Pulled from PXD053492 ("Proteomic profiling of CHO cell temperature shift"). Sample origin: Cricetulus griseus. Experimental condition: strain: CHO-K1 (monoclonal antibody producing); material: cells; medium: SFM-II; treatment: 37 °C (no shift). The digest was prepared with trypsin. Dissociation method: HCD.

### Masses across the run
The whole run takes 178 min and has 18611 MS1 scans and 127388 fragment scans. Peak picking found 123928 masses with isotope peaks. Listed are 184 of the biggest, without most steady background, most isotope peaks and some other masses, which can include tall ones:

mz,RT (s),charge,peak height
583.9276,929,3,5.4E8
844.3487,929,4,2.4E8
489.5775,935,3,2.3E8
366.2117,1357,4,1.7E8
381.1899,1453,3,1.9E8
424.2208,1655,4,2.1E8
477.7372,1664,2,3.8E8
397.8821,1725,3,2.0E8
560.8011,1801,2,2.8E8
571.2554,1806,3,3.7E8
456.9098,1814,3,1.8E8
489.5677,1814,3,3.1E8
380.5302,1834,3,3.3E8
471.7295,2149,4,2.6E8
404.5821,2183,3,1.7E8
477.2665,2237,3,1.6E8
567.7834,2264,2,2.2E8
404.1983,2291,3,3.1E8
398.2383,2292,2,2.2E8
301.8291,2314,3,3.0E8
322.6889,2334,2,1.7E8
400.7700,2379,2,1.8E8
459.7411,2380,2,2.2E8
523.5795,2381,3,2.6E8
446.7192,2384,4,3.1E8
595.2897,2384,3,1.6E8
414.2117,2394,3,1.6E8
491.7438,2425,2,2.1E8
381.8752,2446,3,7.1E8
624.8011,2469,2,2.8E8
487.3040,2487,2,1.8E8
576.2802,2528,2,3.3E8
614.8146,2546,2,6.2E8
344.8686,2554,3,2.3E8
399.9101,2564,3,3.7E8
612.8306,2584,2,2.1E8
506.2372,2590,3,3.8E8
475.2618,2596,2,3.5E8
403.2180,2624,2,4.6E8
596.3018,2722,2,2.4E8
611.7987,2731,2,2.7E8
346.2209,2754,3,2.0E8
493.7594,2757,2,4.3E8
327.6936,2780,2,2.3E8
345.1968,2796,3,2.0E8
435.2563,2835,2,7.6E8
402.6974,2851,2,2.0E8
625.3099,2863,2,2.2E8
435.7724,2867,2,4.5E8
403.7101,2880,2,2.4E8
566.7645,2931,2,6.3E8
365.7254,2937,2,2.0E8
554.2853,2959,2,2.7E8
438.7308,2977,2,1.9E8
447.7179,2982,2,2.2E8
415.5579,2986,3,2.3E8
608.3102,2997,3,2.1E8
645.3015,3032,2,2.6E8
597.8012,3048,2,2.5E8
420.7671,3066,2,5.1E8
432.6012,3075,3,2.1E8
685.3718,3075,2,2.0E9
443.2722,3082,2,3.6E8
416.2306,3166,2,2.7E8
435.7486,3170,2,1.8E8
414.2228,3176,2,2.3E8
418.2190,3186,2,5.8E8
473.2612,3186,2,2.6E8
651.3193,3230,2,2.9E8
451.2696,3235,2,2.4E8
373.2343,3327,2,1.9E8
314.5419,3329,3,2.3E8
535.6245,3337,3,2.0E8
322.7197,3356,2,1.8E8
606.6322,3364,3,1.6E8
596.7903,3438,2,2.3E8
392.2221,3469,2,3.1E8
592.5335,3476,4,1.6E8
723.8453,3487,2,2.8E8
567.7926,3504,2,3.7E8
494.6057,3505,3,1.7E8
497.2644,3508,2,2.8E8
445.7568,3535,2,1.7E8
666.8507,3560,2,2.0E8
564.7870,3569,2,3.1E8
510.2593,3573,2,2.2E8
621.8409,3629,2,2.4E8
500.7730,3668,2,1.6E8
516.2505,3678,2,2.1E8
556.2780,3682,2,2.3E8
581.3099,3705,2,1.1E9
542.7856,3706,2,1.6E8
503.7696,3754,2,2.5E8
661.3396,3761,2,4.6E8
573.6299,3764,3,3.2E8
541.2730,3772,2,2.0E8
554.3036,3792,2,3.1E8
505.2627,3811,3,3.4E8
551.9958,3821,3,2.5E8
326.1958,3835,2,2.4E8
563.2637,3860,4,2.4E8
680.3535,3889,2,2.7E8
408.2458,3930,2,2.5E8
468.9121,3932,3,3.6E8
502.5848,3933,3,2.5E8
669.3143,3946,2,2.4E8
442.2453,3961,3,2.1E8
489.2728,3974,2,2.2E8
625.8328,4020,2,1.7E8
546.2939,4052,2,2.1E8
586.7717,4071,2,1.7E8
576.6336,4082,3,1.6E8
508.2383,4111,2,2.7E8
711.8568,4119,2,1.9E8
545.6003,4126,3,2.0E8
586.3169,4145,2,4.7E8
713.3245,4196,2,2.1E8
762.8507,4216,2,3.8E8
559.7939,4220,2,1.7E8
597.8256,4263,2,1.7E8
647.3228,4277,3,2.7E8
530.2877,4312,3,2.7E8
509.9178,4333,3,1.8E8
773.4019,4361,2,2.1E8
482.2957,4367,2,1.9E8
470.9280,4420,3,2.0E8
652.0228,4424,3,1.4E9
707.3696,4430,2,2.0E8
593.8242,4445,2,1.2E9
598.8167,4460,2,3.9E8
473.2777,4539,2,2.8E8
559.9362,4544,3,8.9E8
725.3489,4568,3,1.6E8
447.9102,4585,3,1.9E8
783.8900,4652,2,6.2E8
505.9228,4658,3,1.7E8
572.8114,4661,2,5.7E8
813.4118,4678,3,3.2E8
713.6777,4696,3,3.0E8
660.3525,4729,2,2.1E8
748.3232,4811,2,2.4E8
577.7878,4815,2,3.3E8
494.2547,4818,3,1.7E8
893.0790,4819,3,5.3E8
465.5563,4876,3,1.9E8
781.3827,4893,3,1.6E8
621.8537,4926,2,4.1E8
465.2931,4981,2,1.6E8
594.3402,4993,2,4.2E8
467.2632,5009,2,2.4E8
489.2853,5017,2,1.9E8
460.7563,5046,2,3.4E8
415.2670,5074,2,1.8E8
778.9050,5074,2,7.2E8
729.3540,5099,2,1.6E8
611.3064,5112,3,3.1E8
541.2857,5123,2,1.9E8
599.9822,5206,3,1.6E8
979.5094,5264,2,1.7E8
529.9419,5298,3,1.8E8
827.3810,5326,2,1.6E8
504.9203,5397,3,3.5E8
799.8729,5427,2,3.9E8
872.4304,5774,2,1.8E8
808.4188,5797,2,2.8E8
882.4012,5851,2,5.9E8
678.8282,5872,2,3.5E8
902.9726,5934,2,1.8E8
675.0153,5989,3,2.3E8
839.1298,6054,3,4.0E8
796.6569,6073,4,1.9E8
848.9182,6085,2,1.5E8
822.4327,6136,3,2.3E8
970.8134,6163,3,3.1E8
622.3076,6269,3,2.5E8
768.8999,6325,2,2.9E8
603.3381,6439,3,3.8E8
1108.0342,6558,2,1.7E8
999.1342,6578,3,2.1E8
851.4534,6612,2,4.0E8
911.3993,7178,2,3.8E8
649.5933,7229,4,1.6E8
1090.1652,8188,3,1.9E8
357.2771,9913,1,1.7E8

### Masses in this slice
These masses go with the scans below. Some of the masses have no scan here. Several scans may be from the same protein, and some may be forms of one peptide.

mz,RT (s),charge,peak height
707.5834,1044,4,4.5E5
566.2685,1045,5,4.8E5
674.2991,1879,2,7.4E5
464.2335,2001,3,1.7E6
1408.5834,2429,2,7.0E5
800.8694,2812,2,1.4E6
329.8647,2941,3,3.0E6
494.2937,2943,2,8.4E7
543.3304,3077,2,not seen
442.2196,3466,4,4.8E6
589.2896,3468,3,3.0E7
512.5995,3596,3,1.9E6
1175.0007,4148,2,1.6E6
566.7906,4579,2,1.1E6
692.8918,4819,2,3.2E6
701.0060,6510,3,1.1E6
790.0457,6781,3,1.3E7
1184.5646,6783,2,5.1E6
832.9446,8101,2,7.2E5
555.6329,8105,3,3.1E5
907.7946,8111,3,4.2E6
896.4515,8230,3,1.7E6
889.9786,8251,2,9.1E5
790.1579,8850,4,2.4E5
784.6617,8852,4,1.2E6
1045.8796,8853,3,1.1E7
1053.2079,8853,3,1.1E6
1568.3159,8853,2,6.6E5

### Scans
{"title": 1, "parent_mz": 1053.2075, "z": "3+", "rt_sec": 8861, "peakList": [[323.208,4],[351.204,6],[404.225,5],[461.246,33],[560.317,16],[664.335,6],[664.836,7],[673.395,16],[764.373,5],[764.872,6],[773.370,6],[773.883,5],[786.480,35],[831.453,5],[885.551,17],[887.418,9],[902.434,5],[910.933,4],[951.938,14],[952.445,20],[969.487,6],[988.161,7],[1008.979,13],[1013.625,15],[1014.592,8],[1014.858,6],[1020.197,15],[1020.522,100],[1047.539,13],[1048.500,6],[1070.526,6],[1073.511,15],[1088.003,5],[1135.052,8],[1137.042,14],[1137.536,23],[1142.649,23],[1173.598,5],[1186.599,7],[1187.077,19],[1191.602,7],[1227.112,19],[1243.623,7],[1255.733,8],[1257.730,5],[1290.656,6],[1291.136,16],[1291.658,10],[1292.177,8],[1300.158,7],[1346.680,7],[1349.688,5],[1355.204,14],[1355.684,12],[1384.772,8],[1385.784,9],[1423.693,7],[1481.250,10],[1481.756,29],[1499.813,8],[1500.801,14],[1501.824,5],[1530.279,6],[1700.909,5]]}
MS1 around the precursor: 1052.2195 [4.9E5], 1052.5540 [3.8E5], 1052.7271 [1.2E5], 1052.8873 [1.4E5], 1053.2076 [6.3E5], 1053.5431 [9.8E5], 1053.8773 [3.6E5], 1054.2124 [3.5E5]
Fragment matches: 404.225 = y4, 461.246 = y5 +G, 560.317 = y6 +V, 673.395 = y7 +L, 786.480 = y8 +I, 885.551 = y9 +V, 1013.625 = y10 +Q, 1142.649 = y11 +E, 1255.733 = y12 +I, 1384.772 = y13 +E, 1499.813 = y14 +D, 1070.526 = y20^2, 1290.656 = y24^2, 1481.250 = y28^2, 351.204 = b4, 323.208 = a4, 1047.539 = parent-17^3, 1385.784 = y13 M+1, 1481.756 = y28^2 M+1
Call: VPGPVQQALQSAEMSLDEIEQVILVGGATR with a sodium ion in place of a proton (+21.982 Da) (unlocalised)
Chance of being right: 0.90
Also possible: nothing close
Source protein: Hypoxia up-regulated protein 1 (HYOU1, Q60432)

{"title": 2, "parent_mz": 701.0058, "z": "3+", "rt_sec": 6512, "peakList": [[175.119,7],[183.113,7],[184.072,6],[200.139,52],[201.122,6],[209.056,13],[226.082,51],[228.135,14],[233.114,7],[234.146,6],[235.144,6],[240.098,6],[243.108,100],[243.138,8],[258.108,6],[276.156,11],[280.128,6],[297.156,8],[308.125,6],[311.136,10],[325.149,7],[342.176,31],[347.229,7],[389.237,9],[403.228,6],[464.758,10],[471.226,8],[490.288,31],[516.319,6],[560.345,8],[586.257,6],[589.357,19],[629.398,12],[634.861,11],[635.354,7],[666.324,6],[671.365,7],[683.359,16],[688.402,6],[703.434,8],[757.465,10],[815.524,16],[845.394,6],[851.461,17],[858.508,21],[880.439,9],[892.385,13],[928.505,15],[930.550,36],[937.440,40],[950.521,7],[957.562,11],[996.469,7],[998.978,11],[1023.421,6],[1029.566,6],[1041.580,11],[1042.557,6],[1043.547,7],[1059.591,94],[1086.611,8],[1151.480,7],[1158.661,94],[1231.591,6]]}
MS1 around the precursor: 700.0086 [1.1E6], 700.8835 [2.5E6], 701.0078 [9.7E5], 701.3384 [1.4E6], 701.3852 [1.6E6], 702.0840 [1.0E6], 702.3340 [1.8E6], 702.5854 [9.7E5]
Fragment matches: 234.146 = y2 +SK, 347.229 = y3 +L, 560.345 = y6 +AAA, 688.402 = y7 +Q, 851.461 = y8 +Y, 950.521 = y9 +V, 937.440 = y19^2, 228.135 = b2 +NI, 342.176 = b3 +N, 892.385 = b9, 1023.421 = b10 +M, 1151.480 = b12 +GA, 201.122 = y4-17^2, 671.365 = y7-17, 325.149 = b3-17, 200.139 = a2
Call: NINADEAAAMGAVYQAAALSK plus a sodium ion in place of a proton (+21.982 Da), site not determined
Chance of being right: 0.90
Also possible: nothing close
Source protein: Hypoxia up-regulated protein 1 (HYOU1, Q60432)

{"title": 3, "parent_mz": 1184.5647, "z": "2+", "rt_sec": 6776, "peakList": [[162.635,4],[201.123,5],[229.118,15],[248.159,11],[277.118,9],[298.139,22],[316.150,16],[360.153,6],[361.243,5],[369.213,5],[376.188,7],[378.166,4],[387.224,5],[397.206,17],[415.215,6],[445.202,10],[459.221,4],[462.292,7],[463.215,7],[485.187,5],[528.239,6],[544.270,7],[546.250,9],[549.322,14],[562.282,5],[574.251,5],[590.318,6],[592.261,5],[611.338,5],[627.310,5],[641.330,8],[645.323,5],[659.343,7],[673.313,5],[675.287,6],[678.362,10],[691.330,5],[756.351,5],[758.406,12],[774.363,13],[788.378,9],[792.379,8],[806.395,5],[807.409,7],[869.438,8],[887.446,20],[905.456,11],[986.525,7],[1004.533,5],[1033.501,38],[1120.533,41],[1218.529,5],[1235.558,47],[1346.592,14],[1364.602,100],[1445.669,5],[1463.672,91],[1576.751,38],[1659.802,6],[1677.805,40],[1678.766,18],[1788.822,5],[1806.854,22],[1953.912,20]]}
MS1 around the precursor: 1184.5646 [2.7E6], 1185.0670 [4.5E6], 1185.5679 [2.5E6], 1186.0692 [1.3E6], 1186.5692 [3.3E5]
Fragment matches: 248.159 = y2 +TK, 361.243 = y3 +L, 462.292 = y4 +T, 549.322 = y5 +S, 678.362 = y6 +E, 807.409 = y7 +E, 1033.501 = y9 +PE, 1120.533 = y10 +S, 1235.558 = y11 +D, 1364.602 = y12 +E, 1463.672 = y13 +V, 1576.751 = y14 +L, 1677.805 = y15 +T, 1806.854 = y16 +E, 1953.912 = y17 +F, 229.118 = b2 +VE, 316.150 = b3 +S, 415.215 = b4 +V, 562.282 = b5 +F, 691.330 = b6 +E, 792.379 = b7 +T, 905.456 = b8 +L, 1004.533 = b9 +V, 1218.529 = y11-17, 1346.592 = y12-18, 1445.669 = y13-18, 1659.802 = y15-18, 1788.822 = y16-18, 298.139 = b3-18, 397.206 = b4-18, 544.270 = b5-18, 673.313 = b6-18, 774.363 = b7-18, 887.446 = b8-18, 986.525 = b9-18, 201.123 = a2, 387.224 = a4, 277.118 = internal FE, 360.153 = internal FET-18, 376.188 = internal VFE, 378.166 = internal FET, 463.215 = internal ESVF, 485.187 = internal PEEE
Call: VESVFETLVEDSPEEESTLTK
Chance of being right: 0.99
Also possible: nothing close
Source protein: Hypoxia up-regulated protein 1 (HYOU1, Q60432)

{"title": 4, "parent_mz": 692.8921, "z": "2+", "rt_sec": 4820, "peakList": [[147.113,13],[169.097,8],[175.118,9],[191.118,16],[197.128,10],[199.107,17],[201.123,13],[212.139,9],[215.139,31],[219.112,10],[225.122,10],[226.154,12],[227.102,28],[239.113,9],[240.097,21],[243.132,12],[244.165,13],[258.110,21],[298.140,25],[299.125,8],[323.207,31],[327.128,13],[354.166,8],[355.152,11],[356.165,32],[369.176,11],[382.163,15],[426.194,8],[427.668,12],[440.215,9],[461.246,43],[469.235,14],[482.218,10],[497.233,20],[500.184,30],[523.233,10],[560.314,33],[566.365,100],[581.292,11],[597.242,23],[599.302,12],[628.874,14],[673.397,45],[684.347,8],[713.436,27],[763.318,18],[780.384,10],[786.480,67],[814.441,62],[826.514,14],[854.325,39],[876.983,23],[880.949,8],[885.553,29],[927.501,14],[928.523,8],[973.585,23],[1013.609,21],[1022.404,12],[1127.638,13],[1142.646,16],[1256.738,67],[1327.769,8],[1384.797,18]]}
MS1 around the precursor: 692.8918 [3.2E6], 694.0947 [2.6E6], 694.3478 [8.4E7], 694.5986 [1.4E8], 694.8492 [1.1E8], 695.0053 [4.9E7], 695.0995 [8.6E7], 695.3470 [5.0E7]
Compared with scan 1, this peptide measures about 1772.83 Da lighter. Shared peaks include scan 1's y5, y6, y7, y8, y9, y10 and y11.
Fragment matches: 175.118 = y1 +R, 461.246 = y5, 560.314 = y6 +V, 673.397 = y7 +L, 786.480 = y8 +I, 885.553 = y9 +V, 1013.609 = y10 +Q, 1142.646 = y11 +E, 243.132 = b2 +EI, 599.302 = b5 +EQV, 225.122 = b2-18, 354.166 = b3-18, 482.218 = b4-18, 581.292 = b5-18, 215.139 = a2
Call: EIEQVILVGGATR
Chance of being right: 0.99
Also possible: nothing close
Source protein: Hypoxia up-regulated protein 1 (HYOU1, Q60432)

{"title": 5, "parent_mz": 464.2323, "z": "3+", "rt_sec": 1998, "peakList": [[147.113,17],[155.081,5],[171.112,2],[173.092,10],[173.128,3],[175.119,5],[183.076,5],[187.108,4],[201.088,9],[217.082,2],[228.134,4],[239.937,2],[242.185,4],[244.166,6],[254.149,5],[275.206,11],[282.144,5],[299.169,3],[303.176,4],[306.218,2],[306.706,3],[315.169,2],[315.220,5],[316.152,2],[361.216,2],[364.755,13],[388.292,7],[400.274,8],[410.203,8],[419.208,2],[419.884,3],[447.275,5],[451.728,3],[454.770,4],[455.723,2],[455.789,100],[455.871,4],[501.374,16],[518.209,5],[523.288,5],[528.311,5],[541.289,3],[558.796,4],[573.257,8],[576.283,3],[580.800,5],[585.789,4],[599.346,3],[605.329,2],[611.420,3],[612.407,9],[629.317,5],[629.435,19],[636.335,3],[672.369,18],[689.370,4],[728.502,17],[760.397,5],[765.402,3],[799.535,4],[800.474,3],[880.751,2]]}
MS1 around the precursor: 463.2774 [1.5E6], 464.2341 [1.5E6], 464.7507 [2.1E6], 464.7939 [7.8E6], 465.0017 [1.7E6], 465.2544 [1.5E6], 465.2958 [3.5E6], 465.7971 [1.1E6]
Fragment matches: 147.113 = y1 +K, 244.166 = y2 +P, 576.283 = y5 +SNM, 689.370 = y6 +L, 760.397 = y7 +A, 518.209 = b4, 316.152 = b5^2 +I, 451.728 = b8^2 +ALS
Call: NEHHIALSNMPK
Chance of being right: 0.90
Also possible: nothing close
Source protein: Leucyl-cystinyl aminopeptidase (H671_2g6297, A0A061IDG6)
Probably co-isolated: EAVQLLKK (2+, m/z 464.79): 201.088 = b2, 275.206 = y2, 388.292 = y3, 501.374 = y4, 629.435 = y5, 728.502 = y6, 799.535 = y7

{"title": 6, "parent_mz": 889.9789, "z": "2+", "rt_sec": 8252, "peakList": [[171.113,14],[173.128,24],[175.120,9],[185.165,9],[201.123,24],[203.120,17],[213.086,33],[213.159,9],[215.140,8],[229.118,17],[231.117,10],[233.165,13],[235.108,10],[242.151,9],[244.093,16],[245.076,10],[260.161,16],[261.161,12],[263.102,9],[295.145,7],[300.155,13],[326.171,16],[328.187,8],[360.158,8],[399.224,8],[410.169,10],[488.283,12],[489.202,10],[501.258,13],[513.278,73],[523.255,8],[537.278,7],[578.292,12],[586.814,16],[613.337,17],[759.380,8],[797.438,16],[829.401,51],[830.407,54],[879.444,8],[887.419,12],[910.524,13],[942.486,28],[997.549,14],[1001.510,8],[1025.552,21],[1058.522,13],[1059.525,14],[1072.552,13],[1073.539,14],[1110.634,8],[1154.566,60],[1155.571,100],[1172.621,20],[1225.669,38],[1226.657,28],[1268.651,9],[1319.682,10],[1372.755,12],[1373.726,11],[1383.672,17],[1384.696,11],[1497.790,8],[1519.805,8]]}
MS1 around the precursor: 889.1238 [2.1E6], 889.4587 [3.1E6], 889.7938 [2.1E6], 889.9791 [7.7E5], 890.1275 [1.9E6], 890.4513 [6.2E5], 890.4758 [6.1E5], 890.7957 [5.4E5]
Fragment matches: 175.120 = y1 +R, 488.283 = y4 +ELA, 829.401 = y7 +PED, 942.486 = y8 +L, 1154.566 = y10 +PD, 830.407 = y7 M+1
Call: LAVLDLPDLPEDELAR
Chance of being right: 0.80
Also possible: anything else (prob. 0.20)
Source protein: Hypoxia up-regulated protein 1 (HYOU1, Q60432), if the peptide is right

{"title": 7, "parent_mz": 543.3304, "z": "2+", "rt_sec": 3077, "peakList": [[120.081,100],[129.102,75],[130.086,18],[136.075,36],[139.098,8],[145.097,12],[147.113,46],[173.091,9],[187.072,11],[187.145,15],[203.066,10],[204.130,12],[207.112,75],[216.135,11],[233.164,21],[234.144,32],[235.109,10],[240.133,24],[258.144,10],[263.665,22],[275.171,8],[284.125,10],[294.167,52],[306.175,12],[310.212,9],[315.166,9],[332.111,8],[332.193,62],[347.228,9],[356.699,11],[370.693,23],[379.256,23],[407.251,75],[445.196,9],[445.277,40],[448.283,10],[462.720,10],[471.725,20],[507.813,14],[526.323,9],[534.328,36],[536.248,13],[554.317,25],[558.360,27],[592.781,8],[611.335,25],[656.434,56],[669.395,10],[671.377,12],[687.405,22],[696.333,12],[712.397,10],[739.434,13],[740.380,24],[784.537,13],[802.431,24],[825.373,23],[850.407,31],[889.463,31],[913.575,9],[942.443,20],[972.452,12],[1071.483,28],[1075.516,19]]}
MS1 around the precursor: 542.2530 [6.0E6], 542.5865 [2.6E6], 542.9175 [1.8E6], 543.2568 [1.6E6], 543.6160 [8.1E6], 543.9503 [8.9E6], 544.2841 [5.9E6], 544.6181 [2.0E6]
Fragment matches: 147.113 = y1 +K, 234.144 = y2 +S, 347.228 = y3 +L, 656.434 = y6 +PVL, 784.537 = y7 +K, 913.575 = y8 +E, 507.813 = y9^2 +T, 173.091 = b2 +AT, 739.434 = b7, 129.102 = y1-18, 130.086 = y1-17, 216.135 = y2-18, 448.283 = y8-18^2, 284.125 = b3-18, 145.097 = a2, 534.328 = parent-18^2, 310.212 = internal PVL
Call: ATEKPVLLSK
Chance of being right: 0.99
Also possible: nothing close
Source protein: Hypoxia up-regulated protein 1 (HYOU1, Q60432)

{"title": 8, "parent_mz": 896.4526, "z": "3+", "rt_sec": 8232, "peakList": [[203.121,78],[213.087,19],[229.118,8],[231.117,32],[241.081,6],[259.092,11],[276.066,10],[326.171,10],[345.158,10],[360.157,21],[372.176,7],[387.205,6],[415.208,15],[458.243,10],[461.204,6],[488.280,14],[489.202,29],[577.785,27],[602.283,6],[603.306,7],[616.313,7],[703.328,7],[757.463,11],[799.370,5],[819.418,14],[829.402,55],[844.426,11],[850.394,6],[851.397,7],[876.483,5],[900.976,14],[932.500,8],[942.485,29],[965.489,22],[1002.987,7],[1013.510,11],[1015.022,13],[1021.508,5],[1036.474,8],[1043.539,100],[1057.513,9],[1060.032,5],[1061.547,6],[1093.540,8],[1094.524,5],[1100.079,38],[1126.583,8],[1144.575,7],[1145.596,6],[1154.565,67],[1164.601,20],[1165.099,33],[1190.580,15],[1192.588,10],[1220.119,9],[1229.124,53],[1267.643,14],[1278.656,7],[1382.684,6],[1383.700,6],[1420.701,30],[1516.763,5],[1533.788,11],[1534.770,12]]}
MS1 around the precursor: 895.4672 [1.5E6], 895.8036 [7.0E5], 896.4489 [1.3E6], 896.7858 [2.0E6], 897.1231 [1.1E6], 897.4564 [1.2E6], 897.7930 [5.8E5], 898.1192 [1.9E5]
Fragment matches: -
Call: none found

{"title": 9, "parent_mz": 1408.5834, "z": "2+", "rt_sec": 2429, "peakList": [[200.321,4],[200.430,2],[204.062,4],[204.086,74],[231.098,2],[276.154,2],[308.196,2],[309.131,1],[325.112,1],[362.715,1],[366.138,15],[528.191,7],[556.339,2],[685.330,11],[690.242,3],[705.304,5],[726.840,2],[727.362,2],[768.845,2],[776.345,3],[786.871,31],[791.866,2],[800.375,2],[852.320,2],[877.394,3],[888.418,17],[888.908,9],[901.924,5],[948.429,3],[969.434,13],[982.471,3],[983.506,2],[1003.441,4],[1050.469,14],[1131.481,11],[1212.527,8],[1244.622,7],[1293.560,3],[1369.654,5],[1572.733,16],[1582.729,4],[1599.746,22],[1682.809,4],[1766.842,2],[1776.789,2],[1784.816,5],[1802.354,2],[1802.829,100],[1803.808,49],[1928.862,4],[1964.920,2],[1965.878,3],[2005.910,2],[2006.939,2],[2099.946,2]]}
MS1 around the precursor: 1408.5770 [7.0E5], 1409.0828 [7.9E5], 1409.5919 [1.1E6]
Fragment matches: 276.154 = y2 +EK, 705.304 = y6, 776.345 = y7 +A, 877.394 = y8 +T, 948.429 = y9 +A, 1369.654 = y13, 685.330 = y13^2, 231.098 = b2 +TE, 1050.469 = b11-17, 204.086 = HexNAc, 366.138 = HexHexNAc, 528.191 = Hex2HexNAc, 800.375 = Y0^2, 901.924 = Y1^2, 1003.441 = Y2^2, 1599.746 = Y0, 1802.829 = Y1, 2005.910 = Y2, 308.196 = internal PPL
Call: TEPPLN[Glycan:HexNAc2Hex5]ATAGDQEEK
Chance of being right: 0.90
Also possible: nothing close
Source protein: Hypoxia up-regulated protein 1 (HYOU1, Q60432)

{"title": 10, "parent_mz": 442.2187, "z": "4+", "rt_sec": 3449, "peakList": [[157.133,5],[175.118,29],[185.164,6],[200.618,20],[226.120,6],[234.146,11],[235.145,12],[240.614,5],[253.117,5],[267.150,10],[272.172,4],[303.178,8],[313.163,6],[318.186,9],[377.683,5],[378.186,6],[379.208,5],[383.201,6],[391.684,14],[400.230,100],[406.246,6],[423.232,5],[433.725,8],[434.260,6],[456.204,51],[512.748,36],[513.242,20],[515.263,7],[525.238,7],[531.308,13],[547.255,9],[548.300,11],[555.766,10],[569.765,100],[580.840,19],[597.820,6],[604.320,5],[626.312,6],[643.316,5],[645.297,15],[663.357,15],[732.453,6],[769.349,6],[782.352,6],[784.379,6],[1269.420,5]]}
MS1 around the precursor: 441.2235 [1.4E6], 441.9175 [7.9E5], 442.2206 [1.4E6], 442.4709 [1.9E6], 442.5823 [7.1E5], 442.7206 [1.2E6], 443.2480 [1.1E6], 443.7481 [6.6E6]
Fragment matches: 175.118 = y1 +R, 303.178 = y2 +Q, 400.230 = y3 +P, 200.618 = y3^2, 515.263 = y4 +D, 645.297 = b5, 782.352 = b6 +H, 391.684 = b6^2, 456.204 = b7^2 +E, 512.748 = b8^2 +L, 569.765 = b9^2 +N, 626.312 = b10^2 +I, 383.201 = y3-17, 226.120 = internal PQ
Call: DRFPEHELNIDPQR
Chance of being right: 0.99
Also possible: nothing close
Source protein: Hypoxia up-regulated protein 1 (HYOU1, Q60432)

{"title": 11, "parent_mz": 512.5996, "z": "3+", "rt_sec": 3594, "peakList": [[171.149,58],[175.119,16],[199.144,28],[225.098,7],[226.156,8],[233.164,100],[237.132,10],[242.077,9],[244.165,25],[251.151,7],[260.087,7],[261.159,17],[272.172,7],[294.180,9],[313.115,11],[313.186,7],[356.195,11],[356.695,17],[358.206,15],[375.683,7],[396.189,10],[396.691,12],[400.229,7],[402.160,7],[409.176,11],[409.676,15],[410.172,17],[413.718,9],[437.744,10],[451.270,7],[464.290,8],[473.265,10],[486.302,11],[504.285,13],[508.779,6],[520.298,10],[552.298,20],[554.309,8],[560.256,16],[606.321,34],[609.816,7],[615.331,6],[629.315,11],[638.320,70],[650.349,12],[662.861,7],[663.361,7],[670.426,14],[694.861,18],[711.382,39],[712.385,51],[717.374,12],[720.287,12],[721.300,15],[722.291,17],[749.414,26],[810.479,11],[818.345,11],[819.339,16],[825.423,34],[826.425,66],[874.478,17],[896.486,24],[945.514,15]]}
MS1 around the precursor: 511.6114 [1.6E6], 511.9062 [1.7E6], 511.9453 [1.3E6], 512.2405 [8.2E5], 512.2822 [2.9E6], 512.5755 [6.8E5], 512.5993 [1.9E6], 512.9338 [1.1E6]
Fragment matches: 244.165 = y2 +PK, 358.206 = y3 +N, 486.302 = y4 +K, 670.426 = y6 +AI, 874.478 = y8 +GM[Oxidation], 437.744 = y8^2, 945.514 = y9 +A, 473.265 = y9^2, 508.779 = y10^2 +A, 552.298 = y11^2 +S, 609.816 = y12^2 +D, 638.320 = y13^2 +G, 694.861 = y14^2 +L, 261.159 = b2 +FL, 226.156 = y2-18, 810.479 = y8-64, 520.298 = y11-64^2, 606.321 = y13-64^2, 629.315 = y13-18^2, 662.861 = y14-64^2, 233.164 = a2, 242.077 = internal GDS-18, 260.087 = internal GDS, 663.361 = y14-64^2 M+1
Call: FLGDSAAGM[Oxidation]AIKNPK
Chance of being right: 0.99
Also possible: nothing close
Source protein: Hypoxia up-regulated protein 1 (HYOU1, Q60432)
Probably co-isolated: VHLFGYPC[Carbamidomethyl]C[Carbamidomethyl]QPR (3+, m/z 511.91): 175.119 = y1, 237.132 = b2, 272.172 = y2, 400.229 = y3, 554.309 = b5, 560.256 = y4, 717.374 = b6, 720.287 = y5

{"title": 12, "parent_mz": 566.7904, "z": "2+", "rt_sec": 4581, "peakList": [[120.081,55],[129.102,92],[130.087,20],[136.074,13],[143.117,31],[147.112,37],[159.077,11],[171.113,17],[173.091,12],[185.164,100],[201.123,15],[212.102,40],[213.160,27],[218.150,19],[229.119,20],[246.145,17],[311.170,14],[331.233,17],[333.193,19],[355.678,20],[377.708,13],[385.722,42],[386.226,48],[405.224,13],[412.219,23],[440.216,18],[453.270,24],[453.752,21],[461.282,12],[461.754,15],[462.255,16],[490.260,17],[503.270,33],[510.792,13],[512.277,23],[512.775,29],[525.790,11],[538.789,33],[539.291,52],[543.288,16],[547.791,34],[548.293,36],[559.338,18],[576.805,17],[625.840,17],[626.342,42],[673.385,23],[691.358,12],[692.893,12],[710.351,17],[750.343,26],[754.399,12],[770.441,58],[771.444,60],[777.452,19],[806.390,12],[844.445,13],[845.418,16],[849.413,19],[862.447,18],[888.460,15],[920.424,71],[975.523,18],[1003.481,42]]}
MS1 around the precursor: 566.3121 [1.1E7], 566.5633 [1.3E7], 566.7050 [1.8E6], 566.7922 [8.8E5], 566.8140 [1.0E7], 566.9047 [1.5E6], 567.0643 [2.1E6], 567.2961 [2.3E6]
Fragment matches: 147.112 = y1 +K, 333.193 = y2 +W, 691.358 = y5 +TWA, 806.390 = y6 +D, 920.424 = y7 +N, 213.160 = b2 +VI, 543.288 = b5 +NDT, 129.102 = y1-18, 130.087 = y1-17, 185.164 = a2
Call: VINDTWAWK
Chance of being right: 0.99
Also possible: nothing close
Source protein: Hypoxia up-regulated protein 1 (HYOU1, Q60432)

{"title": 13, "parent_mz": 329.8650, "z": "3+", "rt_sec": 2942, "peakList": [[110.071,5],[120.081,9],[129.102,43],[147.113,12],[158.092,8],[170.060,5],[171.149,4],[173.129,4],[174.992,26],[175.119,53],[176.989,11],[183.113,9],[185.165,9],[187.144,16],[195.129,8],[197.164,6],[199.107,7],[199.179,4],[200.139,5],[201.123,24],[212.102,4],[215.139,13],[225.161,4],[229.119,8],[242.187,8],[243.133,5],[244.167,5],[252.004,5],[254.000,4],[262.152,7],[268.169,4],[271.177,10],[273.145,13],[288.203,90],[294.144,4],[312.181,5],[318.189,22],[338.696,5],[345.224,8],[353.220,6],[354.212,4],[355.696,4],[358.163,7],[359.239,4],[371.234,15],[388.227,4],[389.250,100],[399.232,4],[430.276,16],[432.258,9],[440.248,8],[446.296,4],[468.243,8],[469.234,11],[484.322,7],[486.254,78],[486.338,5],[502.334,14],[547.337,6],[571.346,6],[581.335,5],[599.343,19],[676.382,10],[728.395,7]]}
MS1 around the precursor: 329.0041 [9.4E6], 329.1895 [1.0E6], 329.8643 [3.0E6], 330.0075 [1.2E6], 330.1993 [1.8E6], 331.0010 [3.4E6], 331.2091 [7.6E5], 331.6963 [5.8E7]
Fragment matches: 175.119 = y1 +R, 288.203 = y2 +L, 389.250 = y3 +T, 195.129 = y3^2, 502.334 = y4 +L, 242.187 = b2 +KL, 371.234 = b3 +E, 486.254 = b4 +D, 599.343 = b5 +L, 158.092 = y1-17, 271.177 = y2-17, 484.322 = y4-18, 728.395 = y6-18, 225.161 = b2-17, 353.220 = b3-18, 468.243 = b4-18, 469.234 = b4-17, 581.335 = b5-18, 571.346 = a5, 187.144 = internal LT-28, 201.123 = internal DL-28, 215.139 = internal LT, 229.119 = internal DL, 243.133 = internal LE, 358.163 = internal LED
Call: KLEDLTLR
Chance of being right: 0.99
Also possible: nothing close
Source protein: Hypoxia up-regulated protein 1 (HYOU1, Q60432)

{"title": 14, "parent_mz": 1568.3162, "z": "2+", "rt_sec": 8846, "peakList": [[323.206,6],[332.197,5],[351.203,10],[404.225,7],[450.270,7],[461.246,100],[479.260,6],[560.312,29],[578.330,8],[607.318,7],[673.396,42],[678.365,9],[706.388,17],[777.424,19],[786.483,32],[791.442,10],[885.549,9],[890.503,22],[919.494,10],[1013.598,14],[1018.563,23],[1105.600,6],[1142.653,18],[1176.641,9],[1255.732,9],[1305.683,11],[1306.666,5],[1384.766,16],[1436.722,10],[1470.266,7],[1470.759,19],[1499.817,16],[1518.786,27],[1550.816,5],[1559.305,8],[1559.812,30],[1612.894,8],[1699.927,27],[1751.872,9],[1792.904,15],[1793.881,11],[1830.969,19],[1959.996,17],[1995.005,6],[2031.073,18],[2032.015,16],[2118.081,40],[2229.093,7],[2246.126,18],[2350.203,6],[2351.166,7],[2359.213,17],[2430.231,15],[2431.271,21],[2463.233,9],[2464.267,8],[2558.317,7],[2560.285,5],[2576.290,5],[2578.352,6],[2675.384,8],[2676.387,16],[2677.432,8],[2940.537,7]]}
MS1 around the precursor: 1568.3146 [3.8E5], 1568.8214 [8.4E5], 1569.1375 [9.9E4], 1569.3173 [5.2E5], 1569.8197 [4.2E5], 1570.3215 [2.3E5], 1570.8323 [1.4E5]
Relative to scan 1, the neutral mass is about 21.98 Da lighter. The peaks in common include scan 1's y6, y7, y8, y9, y11, y12, y13 and y14. Moved by the same mass, divided by the ion's charge: that scan's y28^2 to 1470.266.
Fragment matches: 404.225 = y4, 461.246 = y5 +G, 560.312 = y6 +V, 673.396 = y7 +L, 786.483 = y8 +I, 885.549 = y9 +V, 1013.598 = y10 +Q, 1142.653 = y11 +E, 1255.732 = y12 +I, 1384.766 = y13 +E, 1499.817 = y14 +D, 1612.894 = y15 +L, 1699.927 = y16 +S, 1830.969 = y17 +M, 1959.996 = y18 +E, 2031.073 = y19 +A, 2118.081 = y20 +S, 2246.126 = y21 +Q, 2359.213 = y22 +L, 2430.231 = y23 +A, 2558.317 = y24 +Q, 1470.266 = y28^2, 1518.786 = y29^2 +P, 351.203 = b4, 450.270 = b5 +V, 578.330 = b6 +Q, 706.388 = b7 +Q, 777.424 = b8 +A, 890.503 = b9 +L, 1018.563 = b10 +Q, 1105.600 = b11 +S, 1176.641 = b12 +A, 1305.683 = b13 +E, 1436.722 = b14 +M, 1751.872 = b17 +SLD, 2350.203 = b22, 2463.233 = b23 +I, 2576.290 = b24 +L, 2675.384 = b25 +V, 2229.093 = y21-17, 323.206 = a4, 1559.305 = parent-18^2, 1559.812 = parent-17^2, 479.260 = internal PGPVQ, 607.318 = internal PGPVQQ, 1470.759 = y28^2 M+1, 2676.387 = b25 M+1
Call: VPGPVQQALQSAEMSLDEIEQVILVGGATR
Chance of being right: 0.99
Also possible: nothing close
Source protein: Hypoxia up-regulated protein 1 (HYOU1, Q60432)

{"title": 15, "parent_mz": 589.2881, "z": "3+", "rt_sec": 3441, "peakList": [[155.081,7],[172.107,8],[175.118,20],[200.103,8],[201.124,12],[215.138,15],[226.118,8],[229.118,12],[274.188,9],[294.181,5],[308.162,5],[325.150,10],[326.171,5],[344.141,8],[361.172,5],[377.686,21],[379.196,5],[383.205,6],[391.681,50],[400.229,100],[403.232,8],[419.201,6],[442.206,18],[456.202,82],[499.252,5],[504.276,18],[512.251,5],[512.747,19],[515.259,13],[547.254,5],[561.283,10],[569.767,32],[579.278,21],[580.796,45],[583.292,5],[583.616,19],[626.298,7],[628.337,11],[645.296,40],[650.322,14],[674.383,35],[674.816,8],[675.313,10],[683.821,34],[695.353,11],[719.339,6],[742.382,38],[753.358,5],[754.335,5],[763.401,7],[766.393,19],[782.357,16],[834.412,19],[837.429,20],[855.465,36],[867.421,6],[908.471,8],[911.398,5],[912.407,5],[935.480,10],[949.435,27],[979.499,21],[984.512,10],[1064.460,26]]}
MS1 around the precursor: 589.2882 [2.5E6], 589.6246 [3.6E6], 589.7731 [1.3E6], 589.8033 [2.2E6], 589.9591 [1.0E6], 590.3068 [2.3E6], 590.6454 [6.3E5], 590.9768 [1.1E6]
Same neutral mass as scan 10, at another charge and at about the same time. Shared peaks include scan 10's b6, b6^2, b7^2, b8^2, b9^2, y1, y3 and y4.
Fragment matches: 175.118 = y1 +R, 400.229 = y3 +PQ, 515.259 = y4 +D, 628.337 = y5 +I, 742.382 = y6 +N, 855.465 = y7 +L, 984.512 = y8 +E, 561.283 = y9^2 +H, 419.201 = b3 +DRF, 645.296 = b5 +PE, 782.357 = b6 +H, 391.681 = b6^2, 911.398 = b7 +E, 456.202 = b7^2, 512.747 = b8^2 +L, 569.767 = b9^2 +N, 683.821 = b11^2 +ID, 383.205 = y3-17, 674.816 = b11-18^2, 675.313 = b11-17^2, 583.292 = parent-18^3, 583.616 = parent-17^3, 226.118 = internal PQ, 326.171 = internal IDP, 912.407 = b7 M+1
Call: DRFPEHELNIDPQR
Chance of being right: 0.99
Also possible: nothing close
Source protein: Hypoxia up-regulated protein 1 (HYOU1, Q60432)
Probably co-isolated: LDDC[Carbamidomethyl]GLTEVR (2+, m/z 589.28): 229.118 = b2, 274.188 = y2, 403.232 = y3, 504.276 = y4, 674.383 = y6, 834.412 = y7, 949.435 = y8, 1064.460 = y9

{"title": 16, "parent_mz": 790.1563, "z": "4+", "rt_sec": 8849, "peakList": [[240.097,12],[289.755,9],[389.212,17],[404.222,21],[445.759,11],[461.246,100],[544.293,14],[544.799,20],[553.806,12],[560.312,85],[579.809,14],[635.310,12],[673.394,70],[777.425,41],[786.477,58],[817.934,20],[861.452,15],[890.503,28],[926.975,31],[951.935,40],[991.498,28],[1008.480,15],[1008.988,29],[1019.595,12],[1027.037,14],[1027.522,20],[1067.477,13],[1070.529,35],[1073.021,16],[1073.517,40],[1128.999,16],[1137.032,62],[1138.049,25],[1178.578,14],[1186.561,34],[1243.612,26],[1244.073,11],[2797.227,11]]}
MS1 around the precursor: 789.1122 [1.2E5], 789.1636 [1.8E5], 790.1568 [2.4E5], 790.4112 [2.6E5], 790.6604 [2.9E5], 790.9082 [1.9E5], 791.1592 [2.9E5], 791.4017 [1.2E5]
Fragment matches: 404.222 = y4, 461.246 = y5 +G, 560.312 = y6 +V, 673.394 = y7 +L, 786.477 = y8 +I, 817.934 = y15^2, 861.452 = y16^2 +S, 926.975 = y17^2 +M, 991.498 = y18^2 +E, 1070.529 = y20^2 +SA, 777.425 = b8, 890.503 = b9 +L
Call: VPGPVQQALQSAEMSLDEIEQVILVGGATR with a sodium ion in place of a proton (+21.982 Da) (unlocalised)
Chance of being right: 0.40
Also possible: anything else (prob. 0.60)
Source protein: Hypoxia up-regulated protein 1 (HYOU1, Q60432), if the peptide is right

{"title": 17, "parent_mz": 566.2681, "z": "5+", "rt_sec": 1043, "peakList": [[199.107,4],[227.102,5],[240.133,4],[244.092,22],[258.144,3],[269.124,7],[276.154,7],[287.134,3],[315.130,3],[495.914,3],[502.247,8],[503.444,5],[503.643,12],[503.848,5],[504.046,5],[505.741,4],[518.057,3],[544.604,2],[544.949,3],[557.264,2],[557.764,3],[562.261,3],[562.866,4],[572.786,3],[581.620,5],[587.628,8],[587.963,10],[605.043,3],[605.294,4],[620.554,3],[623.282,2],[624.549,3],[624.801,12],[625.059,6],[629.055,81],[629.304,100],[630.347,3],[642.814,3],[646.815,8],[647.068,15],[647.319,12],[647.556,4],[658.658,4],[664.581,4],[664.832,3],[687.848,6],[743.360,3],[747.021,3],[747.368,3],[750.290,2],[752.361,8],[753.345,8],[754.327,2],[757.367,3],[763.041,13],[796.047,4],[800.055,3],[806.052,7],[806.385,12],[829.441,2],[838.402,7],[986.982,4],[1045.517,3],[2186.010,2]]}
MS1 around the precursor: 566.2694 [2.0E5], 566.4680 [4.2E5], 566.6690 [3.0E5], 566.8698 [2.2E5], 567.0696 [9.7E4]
Fragment matches: 276.154 = y2 +EK, 502.247 = y4 +PE, 630.347 = y5 +K, 829.441 = y7 +AQ, 1045.517 = y9 +SE, 687.848 = y13^2, 752.361 = y14^2 +E, 544.604 = y15^3 +K, 587.628 = y16^3 +E, 986.982 = y18^2 +PD, 763.041 = y21^3 +GEK, 806.052 = y22^3 +E, 838.402 = y23^3 +P, 244.092 = b3 +GDA, 315.130 = b4 +A, 258.144 = y2-18, 743.360 = y14-18^2, 287.134 = a4, 562.866 = parent-17^5, 240.133 = internal AAP, 587.963 = y16^3 M+1, 806.385 = y22^3 M+1
Call: GDAAPEGEKPDEKESGGKSEAQKPEEK
Chance of being right: 0.99
Also possible: nothing close
Source protein: Hypoxia up-regulated protein 1 (HYOU1, Q60432)

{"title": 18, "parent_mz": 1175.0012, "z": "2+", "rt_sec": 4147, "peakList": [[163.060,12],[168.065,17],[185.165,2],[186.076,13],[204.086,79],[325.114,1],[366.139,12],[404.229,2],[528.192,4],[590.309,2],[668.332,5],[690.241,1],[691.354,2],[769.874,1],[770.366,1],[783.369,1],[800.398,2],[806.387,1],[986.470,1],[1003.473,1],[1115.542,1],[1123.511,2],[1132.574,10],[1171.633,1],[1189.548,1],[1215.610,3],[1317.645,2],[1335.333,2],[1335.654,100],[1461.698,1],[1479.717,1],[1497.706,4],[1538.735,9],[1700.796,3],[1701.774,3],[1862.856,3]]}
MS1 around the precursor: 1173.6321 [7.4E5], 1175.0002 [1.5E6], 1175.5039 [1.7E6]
Fragment matches: 404.229 = y3 +AWK, 590.309 = y4 +W, 691.354 = y5 +T, 806.387 = y6 +D, 800.398 = b7, 986.470 = b8 +W, 783.369 = b7-17, 185.165 = a2, 168.065 = HexNAc-2H2O, 186.076 = HexNAc-H2O, 204.086 = HexNAc, 366.139 = HexHexNAc, 528.192 = Hex2HexNAc, 668.332 = Y1^2, 769.874 = Y2^2, 1132.574 = Y0, 1335.654 = Y1, 1538.735 = Y2, 1700.796 = Y3, 1862.856 = Y4
Call: VIN[Glycan:HexNAc2Hex5]DTWAWK
Chance of being right: 0.90
Also possible: nothing close
Source protein: Hypoxia up-regulated protein 1 (HYOU1, Q60432)

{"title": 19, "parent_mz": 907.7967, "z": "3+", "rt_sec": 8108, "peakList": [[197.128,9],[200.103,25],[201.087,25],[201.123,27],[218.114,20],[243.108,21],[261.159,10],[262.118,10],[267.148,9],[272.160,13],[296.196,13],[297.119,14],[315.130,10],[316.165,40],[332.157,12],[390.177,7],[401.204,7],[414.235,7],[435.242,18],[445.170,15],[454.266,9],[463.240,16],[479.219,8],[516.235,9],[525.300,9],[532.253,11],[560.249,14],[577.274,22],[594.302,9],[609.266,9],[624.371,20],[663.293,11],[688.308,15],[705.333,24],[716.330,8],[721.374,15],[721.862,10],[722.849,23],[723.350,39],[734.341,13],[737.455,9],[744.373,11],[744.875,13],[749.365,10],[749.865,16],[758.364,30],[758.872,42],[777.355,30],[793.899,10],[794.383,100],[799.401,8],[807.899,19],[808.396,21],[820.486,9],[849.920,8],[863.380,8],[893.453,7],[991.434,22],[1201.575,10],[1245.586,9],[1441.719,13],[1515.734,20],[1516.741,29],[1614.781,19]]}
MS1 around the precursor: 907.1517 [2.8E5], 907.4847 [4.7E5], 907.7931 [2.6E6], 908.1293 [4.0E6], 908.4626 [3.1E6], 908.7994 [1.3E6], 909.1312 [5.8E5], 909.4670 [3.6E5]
Fragment matches: 218.114 = y2 +QA, 332.157 = y3 +N, 479.219 = y4 +F, 794.383 = y7 +PAF, 893.453 = y8 +V, 201.123 = b2 +SL, 272.160 = b3 +A, 401.204 = b4 +E, 516.235 = b5 +D, 663.293 = b6 +F, 734.341 = b7 +A, 863.380 = b8 +E, 991.434 = b9 +Q, 1201.575 = b11 +PI, 722.849 = b13^2 +KD, 1515.734 = b14 +A, 758.364 = b14^2, 1614.781 = b15 +V, 807.899 = b15^2, 200.103 = y2-18, 201.087 = y2-17, 315.130 = y3-17, 609.266 = y5-17, 777.355 = y7-17, 716.330 = b7-18, 749.365 = b14-18^2, 749.865 = b14-17^2, 799.401 = b15-17^2, 197.128 = internal VP, 243.108 = internal NQ, 262.118 = internal FN, 316.165 = internal PAF, 390.177 = internal FNQ, 414.235 = internal KDAV, 454.266 = internal PIKD, 525.300 = internal PIKDA, 577.274 = internal PAFFN, 624.371 = internal PIKDAV, 705.333 = internal PAFFNQ, 723.350 = b13^2 M+1, 758.872 = b14^2 M+1, 808.396 = b15^2 M+1, 1516.741 = b14 M+1
Call: SLAEDFAEQPIKDAVITVPAFFNQA
Chance of being right: 0.99
Also possible: nothing close
Source protein: Hypoxia up-regulated protein 1 (HYOU1, Q60432)

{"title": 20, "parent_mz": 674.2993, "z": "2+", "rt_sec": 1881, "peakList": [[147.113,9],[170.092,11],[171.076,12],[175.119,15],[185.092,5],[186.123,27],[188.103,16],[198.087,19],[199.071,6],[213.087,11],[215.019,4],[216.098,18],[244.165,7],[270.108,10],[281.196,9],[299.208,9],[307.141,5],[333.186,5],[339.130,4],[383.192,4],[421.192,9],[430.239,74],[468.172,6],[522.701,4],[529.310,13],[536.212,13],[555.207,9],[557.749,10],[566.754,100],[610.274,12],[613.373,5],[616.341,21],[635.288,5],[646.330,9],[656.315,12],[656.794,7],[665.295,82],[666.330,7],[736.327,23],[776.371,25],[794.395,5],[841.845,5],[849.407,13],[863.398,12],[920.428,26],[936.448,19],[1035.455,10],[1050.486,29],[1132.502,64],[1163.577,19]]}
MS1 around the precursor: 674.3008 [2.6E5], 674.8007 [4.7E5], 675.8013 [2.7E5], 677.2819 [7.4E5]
Fragment matches: 175.119 = y1 +R, 333.186 = y3 +SA, 430.239 = y4 +P, 529.310 = y5 +V, 616.341 = y6 +S, 776.371 = y7 +C[Carbamidomethyl], 863.398 = y8 +S, 920.428 = y9 +G, 1035.455 = y10 +D, 1132.502 = y11 +P, 566.754 = y11^2, 610.274 = y12^2 +S, 216.098 = b2 +QS, 557.749 = y11-18^2, 198.087 = b2-18, 199.071 = b2-17, 468.172 = b5-17, 555.207 = b6-17, 188.103 = a2, 665.295 = parent-18^2, 185.092 = internal SP, 213.087 = internal PD, 270.108 = internal PDG
Call: QSPDGSC[Carbamidomethyl]SVPSAR
Chance of being right: 0.99
Also possible: nothing close
Source protein: Leucyl-cystinyl aminopeptidase (H671_2g6297, A0A061IDG6)

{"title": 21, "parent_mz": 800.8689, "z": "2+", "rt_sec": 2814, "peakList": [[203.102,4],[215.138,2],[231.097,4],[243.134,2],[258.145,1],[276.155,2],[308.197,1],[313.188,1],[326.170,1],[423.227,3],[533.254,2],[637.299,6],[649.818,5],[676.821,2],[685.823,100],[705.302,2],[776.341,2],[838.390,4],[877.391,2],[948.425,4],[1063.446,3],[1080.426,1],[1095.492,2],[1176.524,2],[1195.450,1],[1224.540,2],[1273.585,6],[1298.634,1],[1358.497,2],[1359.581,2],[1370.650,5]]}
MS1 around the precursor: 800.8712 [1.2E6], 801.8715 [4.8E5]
Fragment matches: 276.155 = y2 +EK, 533.254 = y4 +QE, 705.302 = y6 +GD, 776.341 = y7 +A, 877.391 = y8 +T, 948.425 = y9 +A, 1063.446 = y10 +N[Deamidated], 1176.524 = y11 +L, 1273.585 = y12 +P, 637.299 = y12^2, 1370.650 = y13 +P, 685.823 = y13^2, 231.097 = b2 +TE, 258.145 = y2-18, 676.821 = y13-18^2, 203.102 = a2, 308.197 = internal PPL, 326.170 = internal PLN[Deamidated]
Call: TEPPLN[Deamidated]ATAGDQEEK
Chance of being right: 0.99
Also possible: nothing close
Source protein: Hypoxia up-regulated protein 1 (HYOU1, Q60432)

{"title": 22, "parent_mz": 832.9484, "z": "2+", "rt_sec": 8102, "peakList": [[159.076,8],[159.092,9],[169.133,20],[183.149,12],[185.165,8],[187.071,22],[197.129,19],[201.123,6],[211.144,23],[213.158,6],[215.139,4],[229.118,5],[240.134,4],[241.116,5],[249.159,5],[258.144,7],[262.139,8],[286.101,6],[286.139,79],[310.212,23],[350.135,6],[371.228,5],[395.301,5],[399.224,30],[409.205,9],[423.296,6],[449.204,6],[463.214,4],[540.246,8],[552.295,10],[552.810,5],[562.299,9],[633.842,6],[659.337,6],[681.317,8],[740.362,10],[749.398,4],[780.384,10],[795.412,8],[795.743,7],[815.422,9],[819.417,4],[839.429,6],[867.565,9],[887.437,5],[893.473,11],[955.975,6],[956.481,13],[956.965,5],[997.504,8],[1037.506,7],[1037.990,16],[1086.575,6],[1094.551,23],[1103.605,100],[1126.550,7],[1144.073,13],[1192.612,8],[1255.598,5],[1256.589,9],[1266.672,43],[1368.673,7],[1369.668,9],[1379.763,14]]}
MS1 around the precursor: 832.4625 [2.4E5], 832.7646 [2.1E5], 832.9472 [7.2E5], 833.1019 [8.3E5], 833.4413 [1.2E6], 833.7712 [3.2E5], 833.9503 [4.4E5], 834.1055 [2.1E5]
Fragment matches: 681.317 = y5, 780.384 = y6 +V, 893.473 = y7 +L, 1103.605 = y9 +PI, 1266.672 = y10 +Y, 633.842 = y10^2, 1379.763 = y11 +I, 187.071 = b2 +DA, 286.139 = b3 +V, 399.224 = b4 +I, 659.337 = b6 +YP, 1086.575 = y9-17, 159.076 = a2, 258.144 = a3, 371.228 = a4, 183.149 = internal PI-28, 185.165 = internal VI-28, 201.123 = internal VE-28, 211.144 = internal PI, 213.158 = internal VI, 229.118 = internal VE, 423.296 = internal PILV
Call: DAVIYPILVEFTRE
Chance of being right: 0.99
Also possible: nothing close
Source protein: Hypoxia up-regulated protein 1 (HYOU1, Q60432)

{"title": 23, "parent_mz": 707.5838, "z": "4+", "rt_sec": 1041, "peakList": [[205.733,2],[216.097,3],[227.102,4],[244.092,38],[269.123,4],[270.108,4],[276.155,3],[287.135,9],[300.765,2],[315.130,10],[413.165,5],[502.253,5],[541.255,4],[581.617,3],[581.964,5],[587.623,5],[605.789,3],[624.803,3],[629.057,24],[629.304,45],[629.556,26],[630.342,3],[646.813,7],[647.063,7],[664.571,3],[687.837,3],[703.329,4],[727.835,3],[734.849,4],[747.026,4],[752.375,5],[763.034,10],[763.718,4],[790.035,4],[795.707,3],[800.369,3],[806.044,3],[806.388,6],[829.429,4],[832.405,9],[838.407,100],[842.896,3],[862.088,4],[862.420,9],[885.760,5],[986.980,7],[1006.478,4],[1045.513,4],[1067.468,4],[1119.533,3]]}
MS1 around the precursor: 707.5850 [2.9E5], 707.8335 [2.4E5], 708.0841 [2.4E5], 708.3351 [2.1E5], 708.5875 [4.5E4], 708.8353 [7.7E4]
The same neutral mass as scan 17, in a different charge state and at about the same time. Shared peaks include that scan's y9, y13^2, y14^2, y16^3, y18^2, y21^3, y22^3 and y23^3.
Fragment matches: 276.155 = y2 +EK, 502.253 = y4 +PE, 630.342 = y5 +K, 829.429 = y7 +AQ, 1045.513 = y9 +SE, 687.837 = y13^2, 752.375 = y14^2 +E, 587.623 = y16^3 +EK, 986.980 = y18^2 +PD, 763.034 = y21^3 +GEK, 806.044 = y22^3 +E, 838.407 = y23^3 +P, 862.088 = y24^3 +A, 646.813 = y24^4, 885.760 = y25^3 +A, 664.571 = y25^4, 244.092 = b3 +GDA, 315.130 = b4 +A, 1067.468 = b11, 216.097 = a3, 287.135 = a4, 703.329 = parent-17^4, 227.102 = internal PE, 413.165 = internal PEGE, 647.063 = y24^4 M+1, 862.420 = y24^3 M+1
Call: GDAAPEGEKPDEKESGGKSEAQKPEEK
Chance of being right: 0.99
Also possible: nothing close
Source protein: Hypoxia up-regulated protein 1 (HYOU1, Q60432)

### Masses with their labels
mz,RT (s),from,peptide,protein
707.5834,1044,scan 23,GDAAPEGEKPDEKESGGKSEAQKPEEK,HYOU1
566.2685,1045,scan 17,GDAAPEGEKPDEKESGGKSEAQKPEEK,HYOU1
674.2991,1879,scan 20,QSPDGSC[Carbamidomethyl]SVPSAR,Leucyl-cystinyl aminopeptidase (A0A061IDG6)
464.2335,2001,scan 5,NEHHIALSNMPK,Leucyl-cystinyl aminopeptidase (A0A061IDG6)
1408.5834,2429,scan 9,TEPPLN[Glycan:HexNAc2Hex5]ATAGDQEEK,HYOU1
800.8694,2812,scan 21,TEPPLN[Deamidated]ATAGDQEEK,HYOU1
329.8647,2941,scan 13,KLEDLTLR,HYOU1
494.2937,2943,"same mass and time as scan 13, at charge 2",KLEDLTLR,HYOU1
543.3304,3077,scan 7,ATEKPVLLSK,HYOU1
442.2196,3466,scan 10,DRFPEHELNIDPQR,HYOU1
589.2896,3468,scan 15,DRFPEHELNIDPQR,HYOU1
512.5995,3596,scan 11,FLGDSAAGM[Oxidation]AIKNPK,HYOU1
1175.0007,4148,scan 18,VIN[Glycan:HexNAc2Hex5]DTWAWK,HYOU1
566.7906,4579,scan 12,VINDTWAWK,HYOU1
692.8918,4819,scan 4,EIEQVILVGGATR,HYOU1
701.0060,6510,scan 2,NINADEAAAMGAVYQAAALSK with a sodium ion in place of a proton (+21.982 Da); the site is not settled,HYOU1
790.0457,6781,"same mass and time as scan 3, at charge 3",VESVFETLVEDSPEEESTLTK,HYOU1
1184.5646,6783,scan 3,VESVFETLVEDSPEEESTLTK,HYOU1
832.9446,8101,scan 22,DAVIYPILVEFTRE,HYOU1
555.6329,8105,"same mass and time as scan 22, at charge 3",DAVIYPILVEFTRE,HYOU1
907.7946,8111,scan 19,SLAEDFAEQPIKDAVITVPAFFNQA,HYOU1
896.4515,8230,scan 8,unassigned,-
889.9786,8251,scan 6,LAVLDLPDLPEDELAR (uncertain),"HYOU1, if the peptide is right"
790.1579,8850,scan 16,"VPGPVQQALQSAEMSLDEIEQVILVGGATR plus a sodium ion in place of a proton (+21.982 Da), site not determined (only a guess)","HYOU1, if the peptide is right"
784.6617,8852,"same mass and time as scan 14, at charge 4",VPGPVQQALQSAEMSLDEIEQVILVGGATR,HYOU1
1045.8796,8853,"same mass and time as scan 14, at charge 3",VPGPVQQALQSAEMSLDEIEQVILVGGATR,HYOU1
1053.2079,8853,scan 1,VPGPVQQALQSAEMSLDEIEQVILVGGATR + a sodium ion in place of a proton (+21.982 Da) (site open),HYOU1
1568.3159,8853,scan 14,VPGPVQQALQSAEMSLDEIEQVILVGGATR,HYOU1

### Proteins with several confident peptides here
- Scans 1, 2, 3, 4, 7, 9, 10, 11, 12, 13, 14, 15, 17, 18, 19, 21, 22 and 23: 13 peptides of Hypoxia up-regulated protein 1 (HYOU1, Q60432). These scans cover residues 80-94, 118-131, 159-183, 359-388, 408-428, 439-452, 556-576, 643-669, 722-729, 860-868, 880-889 and 926-940 of its 999 residues. Scans 6 and 16 may belong here too.
- Scans 5 and 20: 2 peptides of Leucyl-cystinyl aminopeptidase (H671_2g6297, A0A061IDG6). These scans cover residues 131-143 and 356-367 of its 1059 residues.